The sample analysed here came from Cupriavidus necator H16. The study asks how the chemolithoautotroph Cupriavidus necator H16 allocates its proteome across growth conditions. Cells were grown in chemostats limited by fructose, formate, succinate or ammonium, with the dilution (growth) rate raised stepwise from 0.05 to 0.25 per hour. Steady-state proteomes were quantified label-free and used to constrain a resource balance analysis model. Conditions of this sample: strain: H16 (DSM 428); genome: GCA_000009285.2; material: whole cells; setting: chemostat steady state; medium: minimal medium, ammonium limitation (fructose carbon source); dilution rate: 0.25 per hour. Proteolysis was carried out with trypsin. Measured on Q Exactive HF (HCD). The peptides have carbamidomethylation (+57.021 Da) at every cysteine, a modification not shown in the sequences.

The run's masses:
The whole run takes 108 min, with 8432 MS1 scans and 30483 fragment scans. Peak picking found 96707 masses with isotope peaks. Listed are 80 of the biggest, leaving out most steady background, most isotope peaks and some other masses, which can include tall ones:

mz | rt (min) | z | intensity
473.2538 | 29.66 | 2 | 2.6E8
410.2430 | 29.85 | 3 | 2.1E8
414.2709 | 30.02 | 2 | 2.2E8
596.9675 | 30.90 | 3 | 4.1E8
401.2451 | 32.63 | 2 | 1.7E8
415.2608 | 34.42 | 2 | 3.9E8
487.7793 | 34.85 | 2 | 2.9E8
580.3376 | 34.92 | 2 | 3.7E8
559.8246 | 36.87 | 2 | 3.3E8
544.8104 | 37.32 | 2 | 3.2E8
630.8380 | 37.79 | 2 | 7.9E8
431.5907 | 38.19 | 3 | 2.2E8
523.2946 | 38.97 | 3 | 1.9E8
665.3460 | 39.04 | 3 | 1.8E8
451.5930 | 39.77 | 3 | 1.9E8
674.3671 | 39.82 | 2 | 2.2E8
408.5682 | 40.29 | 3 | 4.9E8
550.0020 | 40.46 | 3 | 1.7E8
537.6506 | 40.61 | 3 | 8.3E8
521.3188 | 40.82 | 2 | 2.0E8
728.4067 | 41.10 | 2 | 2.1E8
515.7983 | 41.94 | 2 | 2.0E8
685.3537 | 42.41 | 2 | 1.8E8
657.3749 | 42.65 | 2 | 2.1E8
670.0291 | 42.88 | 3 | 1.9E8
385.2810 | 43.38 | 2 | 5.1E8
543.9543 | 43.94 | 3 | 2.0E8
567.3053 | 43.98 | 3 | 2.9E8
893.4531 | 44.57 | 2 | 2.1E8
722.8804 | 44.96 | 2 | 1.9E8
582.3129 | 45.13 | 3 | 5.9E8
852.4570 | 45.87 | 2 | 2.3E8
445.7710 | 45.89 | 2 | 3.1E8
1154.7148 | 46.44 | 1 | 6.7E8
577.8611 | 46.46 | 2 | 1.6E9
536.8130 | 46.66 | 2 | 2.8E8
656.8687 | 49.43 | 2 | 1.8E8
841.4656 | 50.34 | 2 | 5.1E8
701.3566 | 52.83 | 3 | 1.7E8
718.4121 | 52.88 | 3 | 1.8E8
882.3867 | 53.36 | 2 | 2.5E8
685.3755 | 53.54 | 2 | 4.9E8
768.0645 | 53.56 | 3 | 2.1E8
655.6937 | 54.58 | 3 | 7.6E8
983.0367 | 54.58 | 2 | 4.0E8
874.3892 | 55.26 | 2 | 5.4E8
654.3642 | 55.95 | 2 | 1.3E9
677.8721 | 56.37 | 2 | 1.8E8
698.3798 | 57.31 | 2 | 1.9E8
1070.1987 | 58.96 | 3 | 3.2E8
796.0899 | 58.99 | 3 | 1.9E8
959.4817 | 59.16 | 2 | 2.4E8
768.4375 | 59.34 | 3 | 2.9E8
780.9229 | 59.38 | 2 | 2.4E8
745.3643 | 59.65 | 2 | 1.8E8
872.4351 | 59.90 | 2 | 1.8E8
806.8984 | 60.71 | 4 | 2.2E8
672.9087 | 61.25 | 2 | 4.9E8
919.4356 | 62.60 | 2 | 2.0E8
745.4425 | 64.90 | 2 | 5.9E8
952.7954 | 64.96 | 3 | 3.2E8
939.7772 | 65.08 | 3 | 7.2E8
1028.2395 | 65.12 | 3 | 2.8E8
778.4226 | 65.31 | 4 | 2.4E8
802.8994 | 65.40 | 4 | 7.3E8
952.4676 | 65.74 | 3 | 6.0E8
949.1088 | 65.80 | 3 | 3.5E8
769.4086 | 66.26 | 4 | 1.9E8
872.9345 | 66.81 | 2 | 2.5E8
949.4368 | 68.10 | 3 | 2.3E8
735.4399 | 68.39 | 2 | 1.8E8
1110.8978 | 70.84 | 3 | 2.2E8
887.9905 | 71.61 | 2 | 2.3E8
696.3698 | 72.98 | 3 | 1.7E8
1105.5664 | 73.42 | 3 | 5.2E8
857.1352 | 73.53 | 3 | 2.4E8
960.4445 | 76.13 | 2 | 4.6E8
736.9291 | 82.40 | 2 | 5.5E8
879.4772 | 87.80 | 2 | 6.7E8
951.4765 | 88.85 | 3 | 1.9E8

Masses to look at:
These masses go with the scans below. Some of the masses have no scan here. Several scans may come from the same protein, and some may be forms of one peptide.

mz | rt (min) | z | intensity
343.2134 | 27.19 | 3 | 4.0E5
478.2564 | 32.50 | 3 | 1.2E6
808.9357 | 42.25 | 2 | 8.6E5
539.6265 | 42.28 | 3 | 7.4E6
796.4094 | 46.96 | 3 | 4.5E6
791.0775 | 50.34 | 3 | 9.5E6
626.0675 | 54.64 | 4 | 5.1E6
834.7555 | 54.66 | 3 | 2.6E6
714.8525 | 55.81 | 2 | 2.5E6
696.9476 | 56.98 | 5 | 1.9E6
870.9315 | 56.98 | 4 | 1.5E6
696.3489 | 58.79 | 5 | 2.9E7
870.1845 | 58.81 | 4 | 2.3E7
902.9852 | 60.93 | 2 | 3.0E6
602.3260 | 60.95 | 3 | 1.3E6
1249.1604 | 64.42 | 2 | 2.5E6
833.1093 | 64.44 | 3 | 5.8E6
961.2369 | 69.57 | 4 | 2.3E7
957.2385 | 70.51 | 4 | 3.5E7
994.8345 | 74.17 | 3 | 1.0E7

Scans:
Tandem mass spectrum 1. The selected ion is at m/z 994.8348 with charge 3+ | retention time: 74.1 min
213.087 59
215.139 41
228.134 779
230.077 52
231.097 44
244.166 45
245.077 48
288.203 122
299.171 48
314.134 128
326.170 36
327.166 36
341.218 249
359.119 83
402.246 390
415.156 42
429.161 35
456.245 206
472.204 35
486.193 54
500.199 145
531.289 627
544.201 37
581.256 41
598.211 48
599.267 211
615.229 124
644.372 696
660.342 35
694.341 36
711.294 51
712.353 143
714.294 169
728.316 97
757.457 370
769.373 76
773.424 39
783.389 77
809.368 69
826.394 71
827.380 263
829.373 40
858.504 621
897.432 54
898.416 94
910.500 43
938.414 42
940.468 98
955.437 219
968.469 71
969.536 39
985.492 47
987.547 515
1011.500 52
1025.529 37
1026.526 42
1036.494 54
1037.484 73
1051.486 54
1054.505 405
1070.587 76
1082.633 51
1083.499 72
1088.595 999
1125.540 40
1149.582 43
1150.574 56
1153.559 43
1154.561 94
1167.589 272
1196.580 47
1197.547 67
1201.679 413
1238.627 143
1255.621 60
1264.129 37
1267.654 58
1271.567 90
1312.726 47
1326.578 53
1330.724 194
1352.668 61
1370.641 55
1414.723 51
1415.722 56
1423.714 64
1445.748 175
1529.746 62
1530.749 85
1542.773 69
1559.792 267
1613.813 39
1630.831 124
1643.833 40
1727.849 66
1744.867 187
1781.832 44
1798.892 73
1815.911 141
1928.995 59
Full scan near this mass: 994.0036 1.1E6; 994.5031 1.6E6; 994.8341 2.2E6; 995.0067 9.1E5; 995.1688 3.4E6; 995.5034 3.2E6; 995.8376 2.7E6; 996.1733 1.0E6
Best candidate: NIIDPDTGEVIANANDELTETLLENLR (0.99)
Identified fragments:
* 213.087 = int(DP)
* 215.139 = int(LT)
* 228.134 = b2
* 230.077 = int(ND)
* 231.097 = int(TE)
* 245.077 = int(DE)
* 288.203 = y2
* 299.171 = int(IAN)
* 314.134 = int(PDT)
* 326.170 = int(IDP)
* 341.218 = b3
* 359.119 = int(NDE)
* 402.246 = y3
* 415.156 = int(NAND)
* 429.161 = int(DPDT)
* 456.245 = b4
* 472.204 = int(NDEL)
* 500.199 = int(PDTGE)
* 531.289 = y4
* 599.267 = int(PDTGEV)
* 644.372 = y5
* 757.457 = y6
* 769.373 = b7
* 809.368 = b8-NH3
* 826.394 = b8
* 858.504 = y7
* 938.414 = b9-NH3
* 955.437 = b9
* 969.536 = y8-H2O
* 987.547 = y8
* 1036.494 = b10-H2O
* 1037.484 = b10-NH3
* 1054.505 = b10
* 1070.587 = y9-H2O
* 1088.595 = y9
* 1149.582 = b11-H2O
* 1167.589 = b11
* 1201.679 = y10
* 1238.627 = b12
* 1255.621 = y23-NH3++
* 1264.129 = y23++
* 1330.724 = y11
* 1352.668 = b13
* 1423.714 = b14
* 1445.748 = y12
* 1542.773 = y13-NH3
* 1559.792 = y13
* 1613.813 = y14-NH3
* 1630.831 = y14
* 1727.849 = y15-NH3
* 1744.867 = y15
* 1781.832 = b17
* 1798.892 = y16-NH3
* 1815.911 = y16
* 1928.995 = y17

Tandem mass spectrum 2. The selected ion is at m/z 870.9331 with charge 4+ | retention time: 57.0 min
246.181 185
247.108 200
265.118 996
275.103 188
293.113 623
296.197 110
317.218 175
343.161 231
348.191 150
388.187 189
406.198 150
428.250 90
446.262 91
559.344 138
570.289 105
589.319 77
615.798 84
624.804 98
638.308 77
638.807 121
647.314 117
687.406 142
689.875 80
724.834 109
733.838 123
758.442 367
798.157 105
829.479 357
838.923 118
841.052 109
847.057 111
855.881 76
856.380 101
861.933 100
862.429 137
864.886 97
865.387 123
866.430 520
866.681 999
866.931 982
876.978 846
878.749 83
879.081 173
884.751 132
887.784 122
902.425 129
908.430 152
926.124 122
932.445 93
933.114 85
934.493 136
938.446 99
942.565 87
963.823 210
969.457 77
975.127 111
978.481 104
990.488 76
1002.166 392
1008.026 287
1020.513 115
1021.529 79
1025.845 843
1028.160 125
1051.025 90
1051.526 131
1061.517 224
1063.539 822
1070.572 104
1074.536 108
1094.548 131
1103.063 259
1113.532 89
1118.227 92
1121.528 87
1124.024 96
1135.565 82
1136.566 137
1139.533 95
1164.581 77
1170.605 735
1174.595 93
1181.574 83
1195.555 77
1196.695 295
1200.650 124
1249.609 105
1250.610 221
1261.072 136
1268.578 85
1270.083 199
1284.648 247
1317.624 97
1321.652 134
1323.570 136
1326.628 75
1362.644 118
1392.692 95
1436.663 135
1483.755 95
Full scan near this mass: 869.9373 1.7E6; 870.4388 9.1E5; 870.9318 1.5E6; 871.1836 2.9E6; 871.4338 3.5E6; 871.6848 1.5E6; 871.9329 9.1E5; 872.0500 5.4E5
Best candidate: EYLADIDRYHW(+3.99)FDIRPADEELAAQLEAVK (0.90)
Identified fragments:
* 246.181 = y2
* 265.118 = a2
* 275.103 = b2-H2O
* 293.113 = b2
* 317.218 = y3
* 348.191 = int(YLA)
* 388.187 = b3-H2O
* 406.198 = b3
* 428.250 = y4-H2O
* 446.262 = y4
* 559.344 = y5
* 638.807 = b10++
* 687.406 = y6
* 724.834 = b11-H2O++
* 733.838 = b11++
* 758.442 = y7
* 829.479 = y8
* 847.057 = b20+++
* 855.881 = b13-H2O++
* 856.380 = b13-NH3++
* 864.886 = b13++
* 865.387 = b13++ 13C
* 866.430 = prec-H2O++++
* 866.681 = prec-NH3++++
* 866.931 = prec-NH3++++ 13C
* 876.978 = y16++
* 884.751 = b21+++
* 887.784 = y22+++
* 908.430 = b22+++
* 926.124 = y23+++
* 934.493 = y17++
* 942.565 = y9
* 963.823 = y24+++
* 1002.166 = y25+++
* 1008.026 = y18++
* 1025.845 = y26+++
* 1063.539 = y27+++
* 1094.548 = y19-NH3++
* 1103.063 = y19++
* 1121.528 = b9-H2O
* 1139.533 = b9
* 1200.650 = y11
* 1261.072 = b20-H2O++
* 1270.083 = b20++
* 1317.624 = b21-H2O++
* 1326.628 = b21++
* 1483.755 = y14

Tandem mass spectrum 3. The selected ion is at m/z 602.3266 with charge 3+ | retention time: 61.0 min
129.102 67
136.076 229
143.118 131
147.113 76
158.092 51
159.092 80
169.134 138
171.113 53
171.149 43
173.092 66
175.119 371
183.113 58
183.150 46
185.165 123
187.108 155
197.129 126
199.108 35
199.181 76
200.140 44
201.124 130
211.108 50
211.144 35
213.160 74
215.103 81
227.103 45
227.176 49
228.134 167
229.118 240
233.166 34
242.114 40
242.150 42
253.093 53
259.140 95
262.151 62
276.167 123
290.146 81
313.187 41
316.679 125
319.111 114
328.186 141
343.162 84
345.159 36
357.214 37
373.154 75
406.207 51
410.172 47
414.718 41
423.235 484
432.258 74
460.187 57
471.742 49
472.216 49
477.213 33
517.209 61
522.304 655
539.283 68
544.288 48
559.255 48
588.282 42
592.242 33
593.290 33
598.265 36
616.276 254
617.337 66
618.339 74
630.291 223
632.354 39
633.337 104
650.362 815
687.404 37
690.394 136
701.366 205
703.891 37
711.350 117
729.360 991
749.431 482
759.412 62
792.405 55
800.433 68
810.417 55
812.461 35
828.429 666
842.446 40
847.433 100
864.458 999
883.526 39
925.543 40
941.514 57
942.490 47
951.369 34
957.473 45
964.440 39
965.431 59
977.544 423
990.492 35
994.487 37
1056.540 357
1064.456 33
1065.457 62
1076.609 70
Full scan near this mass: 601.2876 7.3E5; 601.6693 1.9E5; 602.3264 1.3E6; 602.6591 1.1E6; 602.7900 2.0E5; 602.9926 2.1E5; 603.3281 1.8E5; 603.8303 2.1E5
Best candidate: VPSGMSGIVIDVQVFTR (0.99)
Identified fragments:
* 143.118 = int(GI-CO)
* 158.092 = y1-NH3
* 169.134 = a2
* 171.113 = int(GI)
* 175.119 = y1
* 185.165 = int(IV-CO)
* 187.108 = int(DV-CO)
* 197.129 = b2
* 200.140 = int(VQ-CO)
* 201.124 = int(ID-CO)
* 213.160 = int(IV)
* 215.103 = int(DV)
* 228.134 = int(VQ)
* 229.118 = int(ID)
* 242.114 = int(PSG)
* 259.140 = y2-NH3
* 276.167 = y2
* 316.679 = y5-H2O++
* 328.186 = int(VID)
* 343.162 = int(DVQ)
* 357.214 = int(SGIV)
* 373.154 = int(PSGM)
* 406.207 = y3-NH3
* 423.235 = y3
* 460.187 = int(PSGMS)
* 517.209 = int(PSGMSG)
* 522.304 = y4
* 559.255 = b6
* 588.282 = a7
* 598.265 = b7-H2O
* 616.276 = b7
* 632.354 = y5-H2O
* 633.337 = y5-NH3
* 650.362 = y5
* 701.366 = a8
* 711.350 = b8-H2O
* 729.360 = b8
* 749.431 = y6
* 800.433 = a9
* 810.417 = b9-H2O
* 828.429 = b9
* 847.433 = y7-NH3
* 864.458 = y7
* 941.514 = b10
* 977.544 = y8
* 1056.540 = b11
* 1076.609 = y9

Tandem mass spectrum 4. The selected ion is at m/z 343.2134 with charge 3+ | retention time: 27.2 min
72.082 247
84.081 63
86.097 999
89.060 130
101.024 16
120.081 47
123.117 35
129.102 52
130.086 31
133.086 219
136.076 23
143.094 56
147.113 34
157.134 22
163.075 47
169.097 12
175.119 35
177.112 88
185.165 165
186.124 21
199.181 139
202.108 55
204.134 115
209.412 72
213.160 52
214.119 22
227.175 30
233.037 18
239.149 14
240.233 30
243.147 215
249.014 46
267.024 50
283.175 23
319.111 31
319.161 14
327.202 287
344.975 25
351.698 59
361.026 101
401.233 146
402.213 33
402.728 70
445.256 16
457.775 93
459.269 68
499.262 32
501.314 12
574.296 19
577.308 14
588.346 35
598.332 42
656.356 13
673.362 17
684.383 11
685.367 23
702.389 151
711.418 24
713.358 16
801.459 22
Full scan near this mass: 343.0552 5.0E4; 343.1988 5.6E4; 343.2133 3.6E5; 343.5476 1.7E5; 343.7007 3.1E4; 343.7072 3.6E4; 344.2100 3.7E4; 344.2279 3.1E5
Best candidate: ILVNLRN(+0.98)GK (0.99)
Identified fragments:
* 72.082 = imm V
* 84.081 = imm K-NH3
* 86.097 = imm L/I
* 129.102 = y1-H2O
* 130.086 = y1-NH3
* 147.113 = y1
* 185.165 = int(LV-CO)
* 186.124 = y2-H2O
* 199.181 = a2
* 204.134 = y2
* 213.160 = int(LV)
* 214.119 = int(VN)
* 227.175 = b2
* 319.161 = y3
* 327.202 = int(LVN)
* 351.698 = y6++
* 401.233 = y7++
* 457.775 = y8++
* 499.262 = int(NLRN(+0.98))
* 588.346 = y5
* 685.367 = y6-NH3
* 702.389 = y6
* 801.459 = y7

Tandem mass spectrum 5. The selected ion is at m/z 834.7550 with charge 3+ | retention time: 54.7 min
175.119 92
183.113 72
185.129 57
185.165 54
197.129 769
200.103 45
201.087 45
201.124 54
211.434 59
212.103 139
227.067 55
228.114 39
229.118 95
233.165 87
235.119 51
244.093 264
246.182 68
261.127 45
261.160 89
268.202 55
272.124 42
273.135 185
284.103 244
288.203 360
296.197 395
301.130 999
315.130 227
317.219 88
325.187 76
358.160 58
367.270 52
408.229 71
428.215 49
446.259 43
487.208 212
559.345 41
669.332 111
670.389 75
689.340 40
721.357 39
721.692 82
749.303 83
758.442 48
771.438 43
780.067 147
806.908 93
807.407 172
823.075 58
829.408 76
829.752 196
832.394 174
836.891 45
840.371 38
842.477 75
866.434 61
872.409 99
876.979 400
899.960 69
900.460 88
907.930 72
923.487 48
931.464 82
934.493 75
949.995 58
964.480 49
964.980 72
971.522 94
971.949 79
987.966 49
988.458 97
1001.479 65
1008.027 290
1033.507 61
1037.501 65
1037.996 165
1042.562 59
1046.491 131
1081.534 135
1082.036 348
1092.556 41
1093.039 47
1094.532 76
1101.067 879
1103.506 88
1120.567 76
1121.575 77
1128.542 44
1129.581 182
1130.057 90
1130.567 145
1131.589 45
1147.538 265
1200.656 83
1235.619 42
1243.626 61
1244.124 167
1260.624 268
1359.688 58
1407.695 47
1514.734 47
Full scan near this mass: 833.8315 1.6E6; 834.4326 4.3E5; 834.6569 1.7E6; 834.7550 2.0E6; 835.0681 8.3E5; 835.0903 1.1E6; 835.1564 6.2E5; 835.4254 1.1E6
Best candidate: YHWFDIRPADEELAAQLEAVK selected as M+1 (0.99)
Identified fragments:
* 246.182 = y2
* 273.135 = a2
* 301.130 = b2
* 317.219 = y3
* 446.259 = y4
* 487.208 = b3
* 559.345 = y5
* 749.303 = b5
* 758.442 = y7
* 780.067 = y20+++
* 836.891 = b13++
* 872.409 = b14++
* 876.979 = y16++
* 907.930 = b15++
* 934.493 = y17++
* 1008.027 = y18++
* 1092.556 = y19-NH3++
* 1101.067 = y19++
* 1128.542 = b19++
* 1200.656 = y11

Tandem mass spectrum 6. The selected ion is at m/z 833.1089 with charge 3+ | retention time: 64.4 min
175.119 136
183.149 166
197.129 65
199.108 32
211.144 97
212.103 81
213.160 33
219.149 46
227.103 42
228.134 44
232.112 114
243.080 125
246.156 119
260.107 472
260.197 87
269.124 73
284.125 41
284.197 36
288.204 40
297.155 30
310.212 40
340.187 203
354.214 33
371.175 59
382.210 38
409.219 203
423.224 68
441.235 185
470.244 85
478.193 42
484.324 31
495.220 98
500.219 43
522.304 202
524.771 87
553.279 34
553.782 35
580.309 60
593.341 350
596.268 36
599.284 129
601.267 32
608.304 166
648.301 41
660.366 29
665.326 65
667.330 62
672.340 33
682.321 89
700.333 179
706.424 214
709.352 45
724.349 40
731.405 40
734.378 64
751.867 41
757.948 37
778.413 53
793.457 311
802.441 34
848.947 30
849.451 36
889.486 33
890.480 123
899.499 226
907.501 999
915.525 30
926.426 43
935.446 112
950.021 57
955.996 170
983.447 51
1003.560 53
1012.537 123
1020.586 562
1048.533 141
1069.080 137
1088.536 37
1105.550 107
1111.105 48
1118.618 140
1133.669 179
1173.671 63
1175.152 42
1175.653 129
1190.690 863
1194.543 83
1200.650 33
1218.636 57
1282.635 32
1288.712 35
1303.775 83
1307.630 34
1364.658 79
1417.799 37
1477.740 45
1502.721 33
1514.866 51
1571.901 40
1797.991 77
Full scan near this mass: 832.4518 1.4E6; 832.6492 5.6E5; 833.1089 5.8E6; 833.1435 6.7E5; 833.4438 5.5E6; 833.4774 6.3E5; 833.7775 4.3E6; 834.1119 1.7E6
Best candidate: VCPIETPEGPNIGLINSLALYAR (0.99)
Identified fragments:
* 175.119 = y1
* 183.149 = int(PI-CO)
* 199.108 = int(TP)
* 211.144 = int(PI)
* 212.103 = int(PN)
* 227.103 = int(PE)
* 228.134 = int(NI)
* 232.112 = a2
* 246.156 = y2
* 260.107 = b2
* 269.124 = int(GPN)
* 284.125 = int(PEG)
* 284.197 = int(IGL)
* 340.187 = int(PIE)
* 371.175 = int(CPI)
* 382.210 = int(GPNI)
* 409.219 = y3
* 441.235 = int(PIET)
* 470.244 = b4
* 495.220 = int(PEGPN)
* 500.219 = int(CPIE)
* 522.304 = y4
* 593.341 = y5
* 599.284 = b5
* 608.304 = int(PEGPNI)
* 667.330 = int(PIETPE)
* 672.340 = a6
* 682.321 = b6-H2O
* 700.333 = b6
* 706.424 = y6
* 793.457 = y7
* 889.486 = y8-H2O
* 890.480 = y8-NH3
* 899.499 = y17++
* 907.501 = y8
* 926.426 = b8
* 950.021 = y18++
* 983.447 = b9
* 1003.560 = y9-NH3
* 1020.586 = y9
* 1111.105 = y21-NH3++
* 1133.669 = y10
* 1173.671 = y11-NH3
* 1190.690 = y11
* 1194.543 = b11
* 1303.775 = y12
* 1307.630 = b12
* 1364.658 = b13
* 1477.740 = b14
* 1514.866 = y14
* 1571.901 = y15
* 1797.991 = y17

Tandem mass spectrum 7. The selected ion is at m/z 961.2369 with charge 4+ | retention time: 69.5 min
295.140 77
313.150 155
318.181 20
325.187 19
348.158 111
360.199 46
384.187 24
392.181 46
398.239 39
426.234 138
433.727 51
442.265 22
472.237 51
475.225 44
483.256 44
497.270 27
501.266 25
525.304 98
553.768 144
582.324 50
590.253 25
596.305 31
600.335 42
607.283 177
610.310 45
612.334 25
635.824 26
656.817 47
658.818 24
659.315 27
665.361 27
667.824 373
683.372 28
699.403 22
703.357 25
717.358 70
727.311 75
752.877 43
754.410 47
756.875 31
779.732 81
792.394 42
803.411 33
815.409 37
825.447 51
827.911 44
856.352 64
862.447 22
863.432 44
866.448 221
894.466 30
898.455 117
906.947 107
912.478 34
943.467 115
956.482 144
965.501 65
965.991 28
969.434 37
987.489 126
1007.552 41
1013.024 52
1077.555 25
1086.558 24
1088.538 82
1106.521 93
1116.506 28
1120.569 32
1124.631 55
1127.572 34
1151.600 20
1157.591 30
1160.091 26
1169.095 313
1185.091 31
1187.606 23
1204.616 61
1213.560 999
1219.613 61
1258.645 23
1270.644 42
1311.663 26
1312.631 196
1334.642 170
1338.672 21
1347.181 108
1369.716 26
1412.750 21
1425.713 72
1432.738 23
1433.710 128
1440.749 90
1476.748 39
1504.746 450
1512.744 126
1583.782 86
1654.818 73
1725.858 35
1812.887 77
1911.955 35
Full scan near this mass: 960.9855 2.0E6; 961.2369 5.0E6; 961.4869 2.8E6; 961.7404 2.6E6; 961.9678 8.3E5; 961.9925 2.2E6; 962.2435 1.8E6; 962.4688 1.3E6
Best candidate: M(+15.99)VTPDRVQYIDVAPSQIVSAAASLVPFLEHDDANR selected as M+1 (0.99)
Identified fragments:
* 295.140 = int(PSQ-H2O)
* 313.150 = int(PSQ)
* 348.158 = b3
* 360.199 = y3
* 384.187 = int(APSQ)
* 392.181 = int(YID)
* 426.234 = int(PSQI)
* 472.237 = b8++
* 475.225 = y4
* 525.304 = int(PSQIV)
* 553.768 = b9++
* 590.253 = y5
* 607.283 = y10++
* 610.310 = b10++
* 612.334 = int(PSQIVS)
* 656.817 = y11++
* 658.818 = b11-H2O++
* 659.315 = b11-NH3++
* 667.824 = b11++
* 717.358 = b12++
* 727.311 = y6
* 752.877 = b13++
* 756.875 = y13++
* 779.732 = y22+++
* 792.394 = y14++
* 803.411 = y23+++
* 815.409 = b7
* 827.911 = y15++
* 856.352 = y7
* 863.432 = y16++
* 906.947 = y17++
* 912.478 = y26+++
* 943.467 = b8
* 956.482 = y18++
* 969.434 = y8
* 1013.024 = y19++
* 1106.521 = b9
* 1116.506 = y9
* 1120.569 = y21++
* 1160.091 = y22-H2O++
* 1169.095 = y22++
* 1204.616 = y23++
* 1213.560 = y10
* 1219.613 = b10
* 1270.644 = b11-CH4SO
* 1311.663 = y25++
* 1312.631 = y11
* 1334.642 = b11
* 1369.716 = b12-CH4SO
* 1425.713 = y12
* 1433.710 = b12
* 1440.749 = b13-CH4SO
* 1476.748 = a13
* 1504.746 = b13
* 1512.744 = y13
* 1583.782 = y14
* 1654.818 = y15
* 1725.858 = y16
* 1812.887 = y17
* 1911.955 = y18

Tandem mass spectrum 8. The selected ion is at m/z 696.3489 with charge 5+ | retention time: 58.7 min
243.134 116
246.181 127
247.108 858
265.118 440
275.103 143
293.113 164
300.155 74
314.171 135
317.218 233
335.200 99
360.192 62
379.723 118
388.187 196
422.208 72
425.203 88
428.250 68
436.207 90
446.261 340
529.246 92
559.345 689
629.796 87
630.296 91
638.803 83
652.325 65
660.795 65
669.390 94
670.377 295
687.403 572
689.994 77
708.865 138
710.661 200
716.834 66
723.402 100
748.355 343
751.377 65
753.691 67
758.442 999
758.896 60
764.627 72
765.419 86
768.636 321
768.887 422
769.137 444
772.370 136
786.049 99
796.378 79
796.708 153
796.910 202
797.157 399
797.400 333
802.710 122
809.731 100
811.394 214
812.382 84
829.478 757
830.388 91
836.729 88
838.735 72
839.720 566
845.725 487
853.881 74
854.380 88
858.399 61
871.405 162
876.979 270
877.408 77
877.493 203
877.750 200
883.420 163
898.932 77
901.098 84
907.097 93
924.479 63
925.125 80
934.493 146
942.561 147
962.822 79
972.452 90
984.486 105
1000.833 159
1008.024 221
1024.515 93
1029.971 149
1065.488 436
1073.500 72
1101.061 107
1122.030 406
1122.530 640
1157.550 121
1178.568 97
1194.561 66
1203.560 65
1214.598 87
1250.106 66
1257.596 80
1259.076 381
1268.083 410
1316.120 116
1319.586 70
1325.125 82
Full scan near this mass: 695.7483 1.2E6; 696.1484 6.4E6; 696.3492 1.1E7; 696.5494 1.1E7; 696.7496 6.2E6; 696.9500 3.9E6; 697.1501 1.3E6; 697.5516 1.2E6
Best candidate: EYLADIDRYHWFDIRPADEELAAQLEAVK selected as M+1 (0.99)
Identified fragments:
* 243.134 = int(EL)
* 246.181 = y2
* 265.118 = a2
* 275.103 = b2-H2O
* 293.113 = b2
* 300.155 = int(LAD)
* 314.171 = int(ELA)
* 317.218 = y3
* 335.200 = y6-H2O++
* 379.723 = y7++
* 388.187 = b3-H2O
* 428.250 = y4-H2O
* 446.261 = y4
* 559.345 = y5
* 629.796 = b10-H2O++
* 630.296 = b10-H2O++ 13C
* 638.803 = b10++
* 669.390 = y6-H2O
* 670.377 = y6-NH3
* 687.403 = y6
* 758.442 = y7
* 802.710 = b19+++
* 829.478 = y8
* 845.725 = b20+++
* 853.881 = b13-H2O++
* 854.380 = b13-NH3++
* 876.979 = y16++
* 883.420 = b21+++
* 907.097 = b22+++
* 934.493 = y17++
* 942.561 = y9
* 1000.833 = y25+++
* 1008.024 = y18++
* 1024.515 = y26+++
* 1101.061 = y19++
* 1194.561 = b19-H2O++
* 1203.560 = b19++
* 1259.076 = b20-H2O++
* 1268.083 = b20++
* 1316.120 = b21-NH3++

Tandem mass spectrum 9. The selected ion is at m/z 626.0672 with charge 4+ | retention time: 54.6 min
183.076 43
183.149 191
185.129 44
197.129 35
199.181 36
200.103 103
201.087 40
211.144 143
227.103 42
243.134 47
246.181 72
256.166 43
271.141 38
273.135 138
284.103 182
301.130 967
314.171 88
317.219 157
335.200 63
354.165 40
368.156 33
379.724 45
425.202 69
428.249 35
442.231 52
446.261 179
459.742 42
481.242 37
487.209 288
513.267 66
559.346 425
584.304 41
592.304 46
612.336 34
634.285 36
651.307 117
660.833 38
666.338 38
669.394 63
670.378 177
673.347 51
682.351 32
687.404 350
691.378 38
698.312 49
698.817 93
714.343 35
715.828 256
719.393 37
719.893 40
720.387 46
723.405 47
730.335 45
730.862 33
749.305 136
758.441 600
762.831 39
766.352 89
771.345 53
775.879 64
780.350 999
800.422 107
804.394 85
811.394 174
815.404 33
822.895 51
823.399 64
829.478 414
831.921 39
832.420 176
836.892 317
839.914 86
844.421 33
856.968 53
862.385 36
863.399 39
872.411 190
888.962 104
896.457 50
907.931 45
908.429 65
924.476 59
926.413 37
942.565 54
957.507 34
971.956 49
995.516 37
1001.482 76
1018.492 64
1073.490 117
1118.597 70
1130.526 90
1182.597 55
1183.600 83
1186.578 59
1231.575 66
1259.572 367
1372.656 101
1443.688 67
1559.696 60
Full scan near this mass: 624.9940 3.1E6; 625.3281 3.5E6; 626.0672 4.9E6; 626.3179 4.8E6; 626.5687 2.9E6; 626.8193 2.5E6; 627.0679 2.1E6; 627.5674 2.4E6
Relative to scan 2, this peptide measures about 979.46 Da lighter. Shared peaks include that scan's y2, y3, y4, y5, y6, y7, y8 and y9. Shifted by that mass, divided by the ion's charge: that scan's b20++ to 780.350 (b12++ here), b21++ to 836.892 (b13++ here).
Best candidate: YHWFDIRPADEELAAQLEAVK (0.99)
Identified fragments:
* 183.076 = int(EA-H2O)
* 185.129 = int(LA)
* 200.103 = int(AQ)
* 201.087 = int(EA)
* 243.134 = int(EL)
* 246.181 = y2
* 256.166 = int(LAA)
* 271.141 = int(AAQ)
* 273.135 = a2
* 301.130 = b2
* 314.171 = int(ELA)
* 317.219 = y3
* 335.200 = y6-H2O++
* 379.724 = y7++
* 428.249 = y4-H2O
* 442.231 = int(AQLE)
* 446.261 = y4
* 487.209 = b3
* 559.346 = y5
* 651.307 = b10++
* 669.394 = y6-H2O
* 670.378 = y6-NH3
* 687.404 = y6
* 715.828 = b11++
* 749.305 = b5
* 758.441 = y7
* 771.345 = b12-H2O++
* 780.350 = b12++
* 829.478 = y8
* 836.892 = b13++
* 862.385 = b6
* 863.399 = b14-H2O++
* 872.411 = b14++
* 907.931 = b15++
* 908.429 = b15++ 13C
* 942.565 = y9
* 971.956 = b16++
* 1018.492 = b7
* 1186.578 = b9
* 1559.696 = b12

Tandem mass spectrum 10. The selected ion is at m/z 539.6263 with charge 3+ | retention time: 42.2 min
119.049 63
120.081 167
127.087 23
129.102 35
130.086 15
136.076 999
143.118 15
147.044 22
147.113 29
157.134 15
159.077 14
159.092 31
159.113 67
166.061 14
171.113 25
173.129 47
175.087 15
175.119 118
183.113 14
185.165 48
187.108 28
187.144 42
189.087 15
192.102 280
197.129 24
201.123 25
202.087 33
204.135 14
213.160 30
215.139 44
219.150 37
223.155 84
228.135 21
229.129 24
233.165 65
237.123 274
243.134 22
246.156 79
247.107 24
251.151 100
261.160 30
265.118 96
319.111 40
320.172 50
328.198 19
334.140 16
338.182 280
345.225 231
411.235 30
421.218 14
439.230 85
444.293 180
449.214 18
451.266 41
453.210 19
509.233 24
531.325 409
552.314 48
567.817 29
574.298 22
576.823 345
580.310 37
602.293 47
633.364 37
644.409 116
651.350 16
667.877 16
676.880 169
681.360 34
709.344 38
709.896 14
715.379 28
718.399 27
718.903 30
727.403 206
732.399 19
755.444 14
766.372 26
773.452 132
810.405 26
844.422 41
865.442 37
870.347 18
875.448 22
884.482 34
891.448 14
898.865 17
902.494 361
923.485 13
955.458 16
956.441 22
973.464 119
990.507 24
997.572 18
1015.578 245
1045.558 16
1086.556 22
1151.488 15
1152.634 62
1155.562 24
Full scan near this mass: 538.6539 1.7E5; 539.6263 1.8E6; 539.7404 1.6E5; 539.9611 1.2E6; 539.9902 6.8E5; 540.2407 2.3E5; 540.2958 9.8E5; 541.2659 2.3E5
Best candidate: YTSIHIEELSVVAR (0.99)
Identified fragments:
* 136.076 = imm Y
* 143.118 = int(VA-CO)
* 159.113 = int(SV-CO)
* 171.113 = int(VA)
* 173.129 = int(SI-CO)
* 175.119 = y1
* 183.113 = int(SI-H2O)
* 187.108 = int(SV)
* 189.087 = int(TS)
* 201.123 = int(SI)
* 215.139 = int(IE-CO)
* 223.155 = int(IH-CO)
* 229.129 = y2-NH3
* 237.123 = a2
* 243.134 = int(IE)
* 246.156 = y2
* 247.107 = b2-H2O
* 251.151 = int(IH)
* 265.118 = b2
* 320.172 = int(SIH-H2O)
* 328.198 = y3-NH3
* 334.140 = b3-H2O
* 338.182 = int(SIH)
* 345.225 = y3
* 439.230 = int(TSIH)
* 444.293 = y4
* 451.266 = int(SIHI)
* 509.233 = int(HIEE)
* 531.325 = y5
* 567.817 = y10-H2O++
* 574.298 = a5
* 576.823 = y10++
* 602.293 = b5
* 633.364 = y11++
* 644.409 = y6
* 667.877 = y12-H2O++
* 676.880 = y12++
* 715.379 = b6
* 718.399 = y13-H2O++
* 718.903 = y13-H2O++ 13C
* 727.403 = y13++
* 755.444 = y7-H2O
* 773.452 = y7
* 844.422 = b7
* 884.482 = y8-H2O
* 902.494 = y8
* 955.458 = b8-H2O
* 973.464 = b8
* 997.572 = y9-H2O
* 1015.578 = y9
* 1086.556 = b9
* 1152.634 = y10
* 1155.562 = b10-H2O

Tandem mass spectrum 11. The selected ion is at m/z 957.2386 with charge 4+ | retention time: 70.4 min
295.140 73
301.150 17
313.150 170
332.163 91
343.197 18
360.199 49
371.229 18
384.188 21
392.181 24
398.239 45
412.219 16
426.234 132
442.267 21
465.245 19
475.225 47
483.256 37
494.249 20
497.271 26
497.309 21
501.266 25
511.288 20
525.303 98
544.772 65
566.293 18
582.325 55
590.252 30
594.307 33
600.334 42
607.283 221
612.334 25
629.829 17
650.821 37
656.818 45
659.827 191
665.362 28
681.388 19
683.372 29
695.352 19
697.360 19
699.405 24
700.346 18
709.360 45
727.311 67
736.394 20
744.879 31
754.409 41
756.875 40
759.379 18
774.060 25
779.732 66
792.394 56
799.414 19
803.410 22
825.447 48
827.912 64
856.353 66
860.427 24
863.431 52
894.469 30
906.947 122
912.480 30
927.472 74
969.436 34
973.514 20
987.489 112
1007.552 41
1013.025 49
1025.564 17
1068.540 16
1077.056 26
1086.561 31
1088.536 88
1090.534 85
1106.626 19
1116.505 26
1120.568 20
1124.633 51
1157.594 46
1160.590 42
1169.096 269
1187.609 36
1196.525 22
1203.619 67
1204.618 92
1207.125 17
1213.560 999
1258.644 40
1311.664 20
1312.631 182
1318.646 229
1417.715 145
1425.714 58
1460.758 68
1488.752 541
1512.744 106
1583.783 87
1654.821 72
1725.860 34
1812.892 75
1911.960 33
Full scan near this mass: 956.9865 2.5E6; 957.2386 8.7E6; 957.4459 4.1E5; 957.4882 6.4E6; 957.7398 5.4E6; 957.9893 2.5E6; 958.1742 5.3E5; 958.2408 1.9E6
Best candidate: MVTPDRVQYIDVAPSQIVSAAASLVPFLEHDDANR selected as M+1 (0.99)
Identified fragments:
* 295.140 = int(PSQ-H2O)
* 301.150 = int(SAAA)
* 313.150 = int(PSQ)
* 332.163 = b3
* 343.197 = int(AASL)
* 360.199 = y3
* 371.229 = int(IVSA)
* 384.188 = int(APSQ)
* 392.181 = int(YID)
* 426.234 = int(PSQI)
* 475.225 = y4
* 525.303 = int(PSQIV)
* 590.252 = y5
* 607.283 = y10++
* 612.334 = int(PSQIVS)
* 650.821 = b11-H2O++
* 656.818 = y11++
* 659.827 = b11++
* 700.346 = b6
* 709.360 = b12++
* 727.311 = y6
* 744.879 = b13++
* 756.875 = y13++
* 759.379 = int(PDRVQY)
* 779.732 = y22+++
* 792.394 = y14++
* 799.414 = b7
* 803.410 = y23+++
* 827.912 = y15++
* 856.353 = y7
* 863.431 = y16++
* 906.947 = y17++
* 912.480 = y26+++
* 927.472 = b8
* 969.436 = y8
* 1013.025 = y19++
* 1068.540 = y20-NH3++
* 1077.056 = y20++
* 1090.534 = b9
* 1116.505 = y9
* 1120.568 = y21++
* 1160.590 = y22-NH3++
* 1169.096 = y22++
* 1196.525 = y10-NH3
* 1203.619 = b10
* 1204.618 = y23++
* 1213.560 = y10
* 1311.664 = y25++
* 1312.631 = y11
* 1318.646 = b11
* 1417.715 = b12
* 1425.714 = y12
* 1460.758 = a13
* 1488.752 = b13
* 1512.744 = y13
* 1583.783 = y14
* 1654.821 = y15
* 1725.860 = y16
* 1812.892 = y17
* 1911.960 = y18

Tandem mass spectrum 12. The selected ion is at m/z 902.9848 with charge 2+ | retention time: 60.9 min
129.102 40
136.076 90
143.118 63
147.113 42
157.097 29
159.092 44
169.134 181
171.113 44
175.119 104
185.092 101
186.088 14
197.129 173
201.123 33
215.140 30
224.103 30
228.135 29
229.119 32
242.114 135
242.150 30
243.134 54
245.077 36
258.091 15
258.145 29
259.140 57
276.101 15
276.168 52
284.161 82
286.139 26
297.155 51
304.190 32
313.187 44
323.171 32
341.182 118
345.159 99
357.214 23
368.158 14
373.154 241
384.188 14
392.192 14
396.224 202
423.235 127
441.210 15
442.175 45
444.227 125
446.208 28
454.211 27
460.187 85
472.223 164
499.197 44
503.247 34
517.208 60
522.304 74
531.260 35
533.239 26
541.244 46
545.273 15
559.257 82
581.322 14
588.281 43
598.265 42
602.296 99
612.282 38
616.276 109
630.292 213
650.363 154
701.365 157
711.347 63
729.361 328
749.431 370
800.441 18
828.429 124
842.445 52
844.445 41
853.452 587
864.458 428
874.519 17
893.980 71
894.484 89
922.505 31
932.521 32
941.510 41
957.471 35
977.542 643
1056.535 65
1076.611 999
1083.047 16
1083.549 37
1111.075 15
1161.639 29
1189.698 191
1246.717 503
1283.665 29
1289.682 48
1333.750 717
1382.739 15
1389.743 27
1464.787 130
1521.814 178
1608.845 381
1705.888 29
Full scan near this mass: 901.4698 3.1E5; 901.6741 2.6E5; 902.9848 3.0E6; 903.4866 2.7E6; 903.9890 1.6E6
Same neutral mass as scan 3, in a different charge state and at about the same time. The peaks in common include that scan's y2, y3, y4, y5, y6, y7, y8 and y9.
Best candidate: VPSGMSGIVIDVQVFTR (0.99)
Identified fragments:
* 143.118 = int(GI-CO)
* 157.097 = int(PS-CO)
* 169.134 = a2
* 171.113 = int(GI)
* 175.119 = y1
* 185.092 = int(PS)
* 197.129 = b2
* 201.123 = int(ID-CO)
* 224.103 = int(PSG-H2O)
* 228.135 = int(VQ)
* 229.119 = int(ID)
* 242.114 = int(PSG)
* 258.091 = int(SGM-H2O)
* 258.145 = int(SGI)
* 259.140 = y2-NH3
* 276.101 = int(SGM)
* 276.168 = y2
* 284.161 = b3
* 313.187 = a4
* 323.171 = b4-H2O
* 341.182 = b4
* 357.214 = int(SGIV)
* 373.154 = int(PSGM)
* 423.235 = y3
* 444.227 = a5
* 454.211 = b5-H2O
* 460.187 = int(PSGMS)
* 472.223 = b5
* 517.208 = int(PSGMSG)
* 522.304 = y4
* 531.260 = a6
* 541.244 = b6-H2O
* 559.257 = b6
* 588.281 = a7
* 598.265 = b7-H2O
* 616.276 = b7
* 650.363 = y5
* 701.365 = a8
* 711.347 = b8-H2O
* 729.361 = b8
* 749.431 = y6
* 828.429 = b9
* 844.445 = y16-H2O++
* 853.452 = y16++
* 864.458 = y7
* 893.980 = prec-H2O++
* 894.484 = prec-H2O++ 13C
* 941.510 = b10
* 977.542 = y8
* 1056.535 = b11
* 1076.611 = y9
* 1189.698 = y10
* 1246.717 = y11
* 1283.665 = b13
* 1333.750 = y12
* 1382.739 = b14
* 1464.787 = y13
* 1521.814 = y14
* 1608.845 = y15
* 1705.888 = y16

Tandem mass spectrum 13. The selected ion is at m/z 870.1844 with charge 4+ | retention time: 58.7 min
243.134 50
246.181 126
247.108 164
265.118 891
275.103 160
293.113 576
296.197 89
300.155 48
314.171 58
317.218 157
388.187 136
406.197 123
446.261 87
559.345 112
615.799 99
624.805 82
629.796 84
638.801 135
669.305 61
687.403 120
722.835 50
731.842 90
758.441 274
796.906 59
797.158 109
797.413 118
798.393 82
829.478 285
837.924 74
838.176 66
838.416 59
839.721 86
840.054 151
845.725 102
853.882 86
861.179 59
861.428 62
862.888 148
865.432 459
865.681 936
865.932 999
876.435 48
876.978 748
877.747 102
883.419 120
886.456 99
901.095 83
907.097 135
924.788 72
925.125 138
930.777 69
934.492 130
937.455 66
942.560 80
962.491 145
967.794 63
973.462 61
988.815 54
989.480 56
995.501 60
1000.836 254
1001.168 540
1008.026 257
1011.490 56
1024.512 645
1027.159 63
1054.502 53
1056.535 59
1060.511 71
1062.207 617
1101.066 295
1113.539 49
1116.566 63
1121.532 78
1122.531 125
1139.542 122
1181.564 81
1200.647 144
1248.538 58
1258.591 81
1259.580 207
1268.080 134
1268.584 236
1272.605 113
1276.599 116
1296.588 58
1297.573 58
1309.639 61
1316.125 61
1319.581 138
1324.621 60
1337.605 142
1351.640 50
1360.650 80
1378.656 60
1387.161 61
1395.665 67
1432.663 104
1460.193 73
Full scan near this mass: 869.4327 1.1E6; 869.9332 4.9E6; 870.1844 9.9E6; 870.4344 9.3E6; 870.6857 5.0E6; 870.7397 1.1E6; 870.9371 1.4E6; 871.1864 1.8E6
Best candidate: EYLADIDRYHWFDIRPADEELAAQLEAVK selected as M+1 (0.99)
Identified fragments:
* 243.134 = int(EL)
* 246.181 = y2
* 265.118 = a2
* 275.103 = b2-H2O
* 293.113 = b2
* 300.155 = int(LAD)
* 314.171 = int(ELA)
* 317.218 = y3
* 388.187 = b3-H2O
* 406.197 = b3
* 446.261 = y4
* 559.345 = y5
* 629.796 = b10-H2O++
* 638.801 = b10++
* 687.403 = y6
* 722.835 = b11-H2O++
* 731.842 = b11++
* 758.441 = y7
* 796.906 = y27++++
* 797.158 = y27++++ 13C
* 797.413 = y27++++ 13C2
* 829.478 = y8
* 845.725 = b20+++
* 853.882 = b13-H2O++
* 862.888 = b13++
* 865.432 = prec-H2O++++
* 865.681 = prec-NH3++++
* 865.932 = prec-NH3++++ 13C
* 876.978 = y16++
* 883.419 = b21+++
* 886.456 = y22+++
* 907.097 = b22+++
* 924.788 = y23+++
* 925.125 = y23+++ 13C
* 930.777 = b23+++
* 934.492 = y17++
* 942.560 = y9
* 962.491 = y24+++
* 973.462 = b24+++
* 1000.836 = y25+++
* 1001.168 = y25+++ 13C
* 1008.026 = y18++
* 1024.512 = y26+++
* 1062.207 = y27+++
* 1101.066 = y19++
* 1116.566 = y28+++
* 1121.532 = b9-H2O
* 1122.531 = b9-H2O 13C
* 1139.542 = b9
* 1200.647 = y11
* 1258.591 = b10-H2O
* 1259.580 = b10-NH3
* 1268.080 = b20++
* 1268.584 = b20++ 13C
* 1276.599 = b10
* 1324.621 = b21++
* 1351.640 = b22-NH3++
* 1387.161 = b23-NH3++
* 1395.665 = b23++

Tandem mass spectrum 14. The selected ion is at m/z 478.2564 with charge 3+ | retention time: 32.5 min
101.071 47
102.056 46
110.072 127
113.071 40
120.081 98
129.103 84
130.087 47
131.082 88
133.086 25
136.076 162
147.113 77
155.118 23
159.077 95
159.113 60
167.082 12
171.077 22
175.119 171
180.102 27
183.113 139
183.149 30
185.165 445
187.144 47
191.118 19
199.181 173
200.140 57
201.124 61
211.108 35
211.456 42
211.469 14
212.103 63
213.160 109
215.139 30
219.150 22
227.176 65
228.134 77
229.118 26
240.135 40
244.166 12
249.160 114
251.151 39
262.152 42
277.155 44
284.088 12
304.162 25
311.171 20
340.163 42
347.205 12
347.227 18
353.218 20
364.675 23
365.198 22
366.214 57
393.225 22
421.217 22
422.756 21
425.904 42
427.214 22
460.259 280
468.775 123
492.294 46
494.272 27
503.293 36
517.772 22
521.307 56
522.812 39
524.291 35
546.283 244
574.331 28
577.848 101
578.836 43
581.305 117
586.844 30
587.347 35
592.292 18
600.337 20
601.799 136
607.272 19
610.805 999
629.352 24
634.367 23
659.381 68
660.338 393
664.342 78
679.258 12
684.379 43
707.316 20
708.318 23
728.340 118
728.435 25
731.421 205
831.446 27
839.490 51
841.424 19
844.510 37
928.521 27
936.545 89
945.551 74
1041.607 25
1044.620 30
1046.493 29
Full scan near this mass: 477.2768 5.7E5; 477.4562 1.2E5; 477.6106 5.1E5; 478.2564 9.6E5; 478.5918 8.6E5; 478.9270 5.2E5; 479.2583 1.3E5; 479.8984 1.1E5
Best candidate: IVEGDAFQRLER (0.99)
Identified fragments:
* 101.071 = imm Q
* 102.056 = imm E
* 120.081 = imm F
* 175.119 = y1
* 185.165 = a2
* 201.124 = int(VE-CO)
* 211.108 = int(VE-H2O)
* 213.160 = b2
* 229.118 = int(VE)
* 304.162 = y2
* 460.259 = y7++
* 517.772 = y8++
* 546.283 = y9++
* 601.799 = y10-H2O++
* 610.805 = y10++
* 660.338 = y11++
* 684.379 = y5-NH3
* 831.446 = y6-NH3

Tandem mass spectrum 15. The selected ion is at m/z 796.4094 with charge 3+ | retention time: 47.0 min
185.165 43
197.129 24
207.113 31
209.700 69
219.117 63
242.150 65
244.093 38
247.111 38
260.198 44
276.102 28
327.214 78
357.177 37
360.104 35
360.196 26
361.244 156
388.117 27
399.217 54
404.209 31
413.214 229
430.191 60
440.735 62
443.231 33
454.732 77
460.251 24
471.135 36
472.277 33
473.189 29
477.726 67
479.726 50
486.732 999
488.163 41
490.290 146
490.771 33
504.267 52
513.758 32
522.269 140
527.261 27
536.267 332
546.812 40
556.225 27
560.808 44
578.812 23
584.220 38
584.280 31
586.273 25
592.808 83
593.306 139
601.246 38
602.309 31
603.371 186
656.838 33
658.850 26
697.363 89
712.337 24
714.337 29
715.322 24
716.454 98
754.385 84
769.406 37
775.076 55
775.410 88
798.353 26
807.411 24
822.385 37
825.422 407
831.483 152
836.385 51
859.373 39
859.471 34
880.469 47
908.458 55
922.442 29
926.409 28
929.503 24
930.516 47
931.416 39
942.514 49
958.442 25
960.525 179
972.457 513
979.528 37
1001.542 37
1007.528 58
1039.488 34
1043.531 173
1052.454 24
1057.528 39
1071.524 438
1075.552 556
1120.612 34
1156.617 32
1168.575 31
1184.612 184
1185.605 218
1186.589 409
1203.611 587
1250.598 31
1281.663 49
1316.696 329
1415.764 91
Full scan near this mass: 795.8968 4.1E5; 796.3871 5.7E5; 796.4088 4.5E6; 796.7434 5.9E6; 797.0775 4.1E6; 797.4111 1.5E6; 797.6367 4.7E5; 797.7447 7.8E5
Best candidate: LGRPSGEGAM(+15.99)VLQDEDILETIK (0.99)
Identified fragments:
* 219.117 = int(M(+15.99)V-CO)
* 242.150 = int(LQ)
* 244.093 = int(QD)
* 247.111 = int(M(+15.99)V)
* 260.198 = y2
* 276.102 = int(GAM(+15.99))
* 327.214 = b3
* 357.177 = int(LQD)
* 360.104 = int(DED)
* 360.196 = int(M(+15.99)VL)
* 361.244 = y3
* 404.209 = b9-H2O++
* 413.214 = b9++
* 472.277 = y4-H2O
* 473.189 = int(DEDI)
* 477.726 = b10-H2O++
* 486.732 = b10++
* 488.163 = int(QDED)
* 490.290 = y4
* 527.261 = b11-H2O++
* 536.267 = b11++
* 592.808 = b12++
* 593.306 = y10-H2O++
* 602.309 = y10++
* 603.371 = y5
* 656.838 = b13++
* 658.850 = y11++
* 697.363 = b7
* 716.454 = y6
* 754.385 = b8
* 775.076 = prec-CH4SO+++
* 775.410 = prec-CH4SO+++ 13C
* 807.411 = b9-H2O
* 825.422 = b9
* 831.483 = y7
* 836.385 = b16++
* 908.458 = b10-CH4SO
* 942.514 = y8-H2O
* 960.525 = y8
* 972.457 = b10
* 1007.528 = b11-CH4SO
* 1043.531 = a11
* 1071.524 = b11
* 1075.552 = y9
* 1120.612 = b12-CH4SO
* 1156.617 = a12
* 1184.612 = b12
* 1185.605 = y10-H2O
* 1186.589 = y10-NH3
* 1203.611 = y10
* 1316.696 = y11
* 1415.764 = y12

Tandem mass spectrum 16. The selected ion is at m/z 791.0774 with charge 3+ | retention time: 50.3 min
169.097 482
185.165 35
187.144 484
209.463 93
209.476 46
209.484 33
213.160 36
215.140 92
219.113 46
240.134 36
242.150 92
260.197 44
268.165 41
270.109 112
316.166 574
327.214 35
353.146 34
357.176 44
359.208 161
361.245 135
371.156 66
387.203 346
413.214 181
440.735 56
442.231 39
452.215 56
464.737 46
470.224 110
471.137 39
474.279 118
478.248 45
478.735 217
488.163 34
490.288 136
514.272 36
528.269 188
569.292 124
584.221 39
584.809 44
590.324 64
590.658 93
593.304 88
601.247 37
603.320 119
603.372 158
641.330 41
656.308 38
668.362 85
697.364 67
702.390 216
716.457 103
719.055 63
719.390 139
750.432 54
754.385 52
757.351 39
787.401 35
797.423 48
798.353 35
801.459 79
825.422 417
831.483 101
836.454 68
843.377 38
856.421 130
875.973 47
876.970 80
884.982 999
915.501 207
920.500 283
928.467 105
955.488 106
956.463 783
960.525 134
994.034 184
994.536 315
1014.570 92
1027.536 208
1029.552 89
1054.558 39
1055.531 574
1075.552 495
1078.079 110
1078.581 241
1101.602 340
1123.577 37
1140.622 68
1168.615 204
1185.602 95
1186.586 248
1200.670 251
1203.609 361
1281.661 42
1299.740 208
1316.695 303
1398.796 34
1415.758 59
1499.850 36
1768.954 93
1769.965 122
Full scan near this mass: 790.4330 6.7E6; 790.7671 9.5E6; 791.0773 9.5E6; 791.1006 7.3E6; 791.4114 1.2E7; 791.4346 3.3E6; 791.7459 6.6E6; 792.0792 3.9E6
Compared with scan 15, the neutral mass is about 16.00 Da lighter. Recurring here: scan 15's y5, y6, y7, y8, y9, y10, y11 and y12. Shifted by that mass, divided by the ion's charge: that scan's b10 to 956.463, b10++ to 478.735, b11 to 1055.531, b11++ to 528.269, b12 to 1168.615.
Best candidate: LGRPSGEGAMVLQDEDILETIK (0.99)
Identified fragments:
* 260.197 = y2
* 327.214 = b3
* 357.176 = int(LQD)
* 361.245 = y3
* 371.156 = int(PSGE)
* 413.214 = b9++
* 470.224 = b10-NH3++
* 478.735 = b10++
* 488.163 = int(QDED)
* 490.288 = y4
* 528.269 = b11++
* 584.809 = b12++
* 593.304 = y10-H2O++
* 603.372 = y5
* 697.364 = b7
* 716.457 = y6
* 754.385 = b8
* 797.423 = a9
* 825.422 = b9
* 831.483 = y7
* 928.467 = a10
* 956.463 = b10
* 960.525 = y8
* 1027.536 = a11
* 1055.531 = b11
* 1075.552 = y9
* 1140.622 = a12
* 1168.615 = b12
* 1185.602 = y10-H2O
* 1186.586 = y10-NH3
* 1203.609 = y10
* 1316.695 = y11
* 1415.758 = y12
Apparently also in the isolation window: TIPAFAPGDTVVVSVNVVEGNRK/3 at m/z 790.43, with b2 215.140, y4 474.279, y5 603.320, y6 702.390, y7 801.459, y8 915.501, y9 1014.570, y10 1101.602, y11 1200.670, y12 1299.740, y14 1499.850, y17 1768.954

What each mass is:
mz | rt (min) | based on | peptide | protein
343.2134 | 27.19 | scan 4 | ILVNLRN(+0.98)GK | rpoB
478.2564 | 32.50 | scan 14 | IVEGDAFQRLER | rpoB
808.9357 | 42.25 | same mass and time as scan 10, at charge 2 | YTSIHIEELSVVAR | rpoB
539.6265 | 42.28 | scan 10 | YTSIHIEELSVVAR | rpoB
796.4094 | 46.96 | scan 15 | LGRPSGEGAM(+15.99)VLQDEDILETIK | rpoB
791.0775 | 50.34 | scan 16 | LGRPSGEGAMVLQDEDILETIK | rpoB
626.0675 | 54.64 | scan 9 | YHWFDIRPADEELAAQLEAVK | rpoB
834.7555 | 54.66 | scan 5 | YHWFDIRPADEELAAQLEAVK selected as M+1 | rpoB
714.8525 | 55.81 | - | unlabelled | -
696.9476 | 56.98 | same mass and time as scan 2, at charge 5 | EYLADIDRYHW(+3.99)FDIRPADEELAAQLEAVK | rpoB
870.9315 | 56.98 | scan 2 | EYLADIDRYHW(+3.99)FDIRPADEELAAQLEAVK | rpoB
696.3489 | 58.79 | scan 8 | EYLADIDRYHWFDIRPADEELAAQLEAVK selected as M+1 | rpoB
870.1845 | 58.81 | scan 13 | EYLADIDRYHWFDIRPADEELAAQLEAVK selected as M+1 | rpoB
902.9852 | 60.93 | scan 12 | VPSGMSGIVIDVQVFTR | rpoB
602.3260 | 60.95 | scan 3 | VPSGMSGIVIDVQVFTR | rpoB
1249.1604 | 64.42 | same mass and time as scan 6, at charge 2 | VCPIETPEGPNIGLINSLALYAR | rpoB
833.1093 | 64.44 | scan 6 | VCPIETPEGPNIGLINSLALYAR | rpoB
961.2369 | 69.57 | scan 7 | M(+15.99)VTPDRVQYIDVAPSQIVSAAASLVPFLEHDDANR selected as M+1 | rpoB
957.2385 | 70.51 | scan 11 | MVTPDRVQYIDVAPSQIVSAAASLVPFLEHDDANR selected as M+1 | rpoB
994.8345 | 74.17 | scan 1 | NIIDPDTGEVIANANDELTETLLENLR | rpoB

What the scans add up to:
- Scans 1, 2, 3, 4, 5, 6, 7, 8, 9, 10, 11, 12, 13, 14, 15 and 16: 10 peptides of DNA-directed RNA polymerase subunit beta (rpoB, Q0K606). These scans cover residues 304-330, 413-443, 562-584, 650-684, 834-847, 926-942, 972-983 and 1006-1034 of its 1368 residues.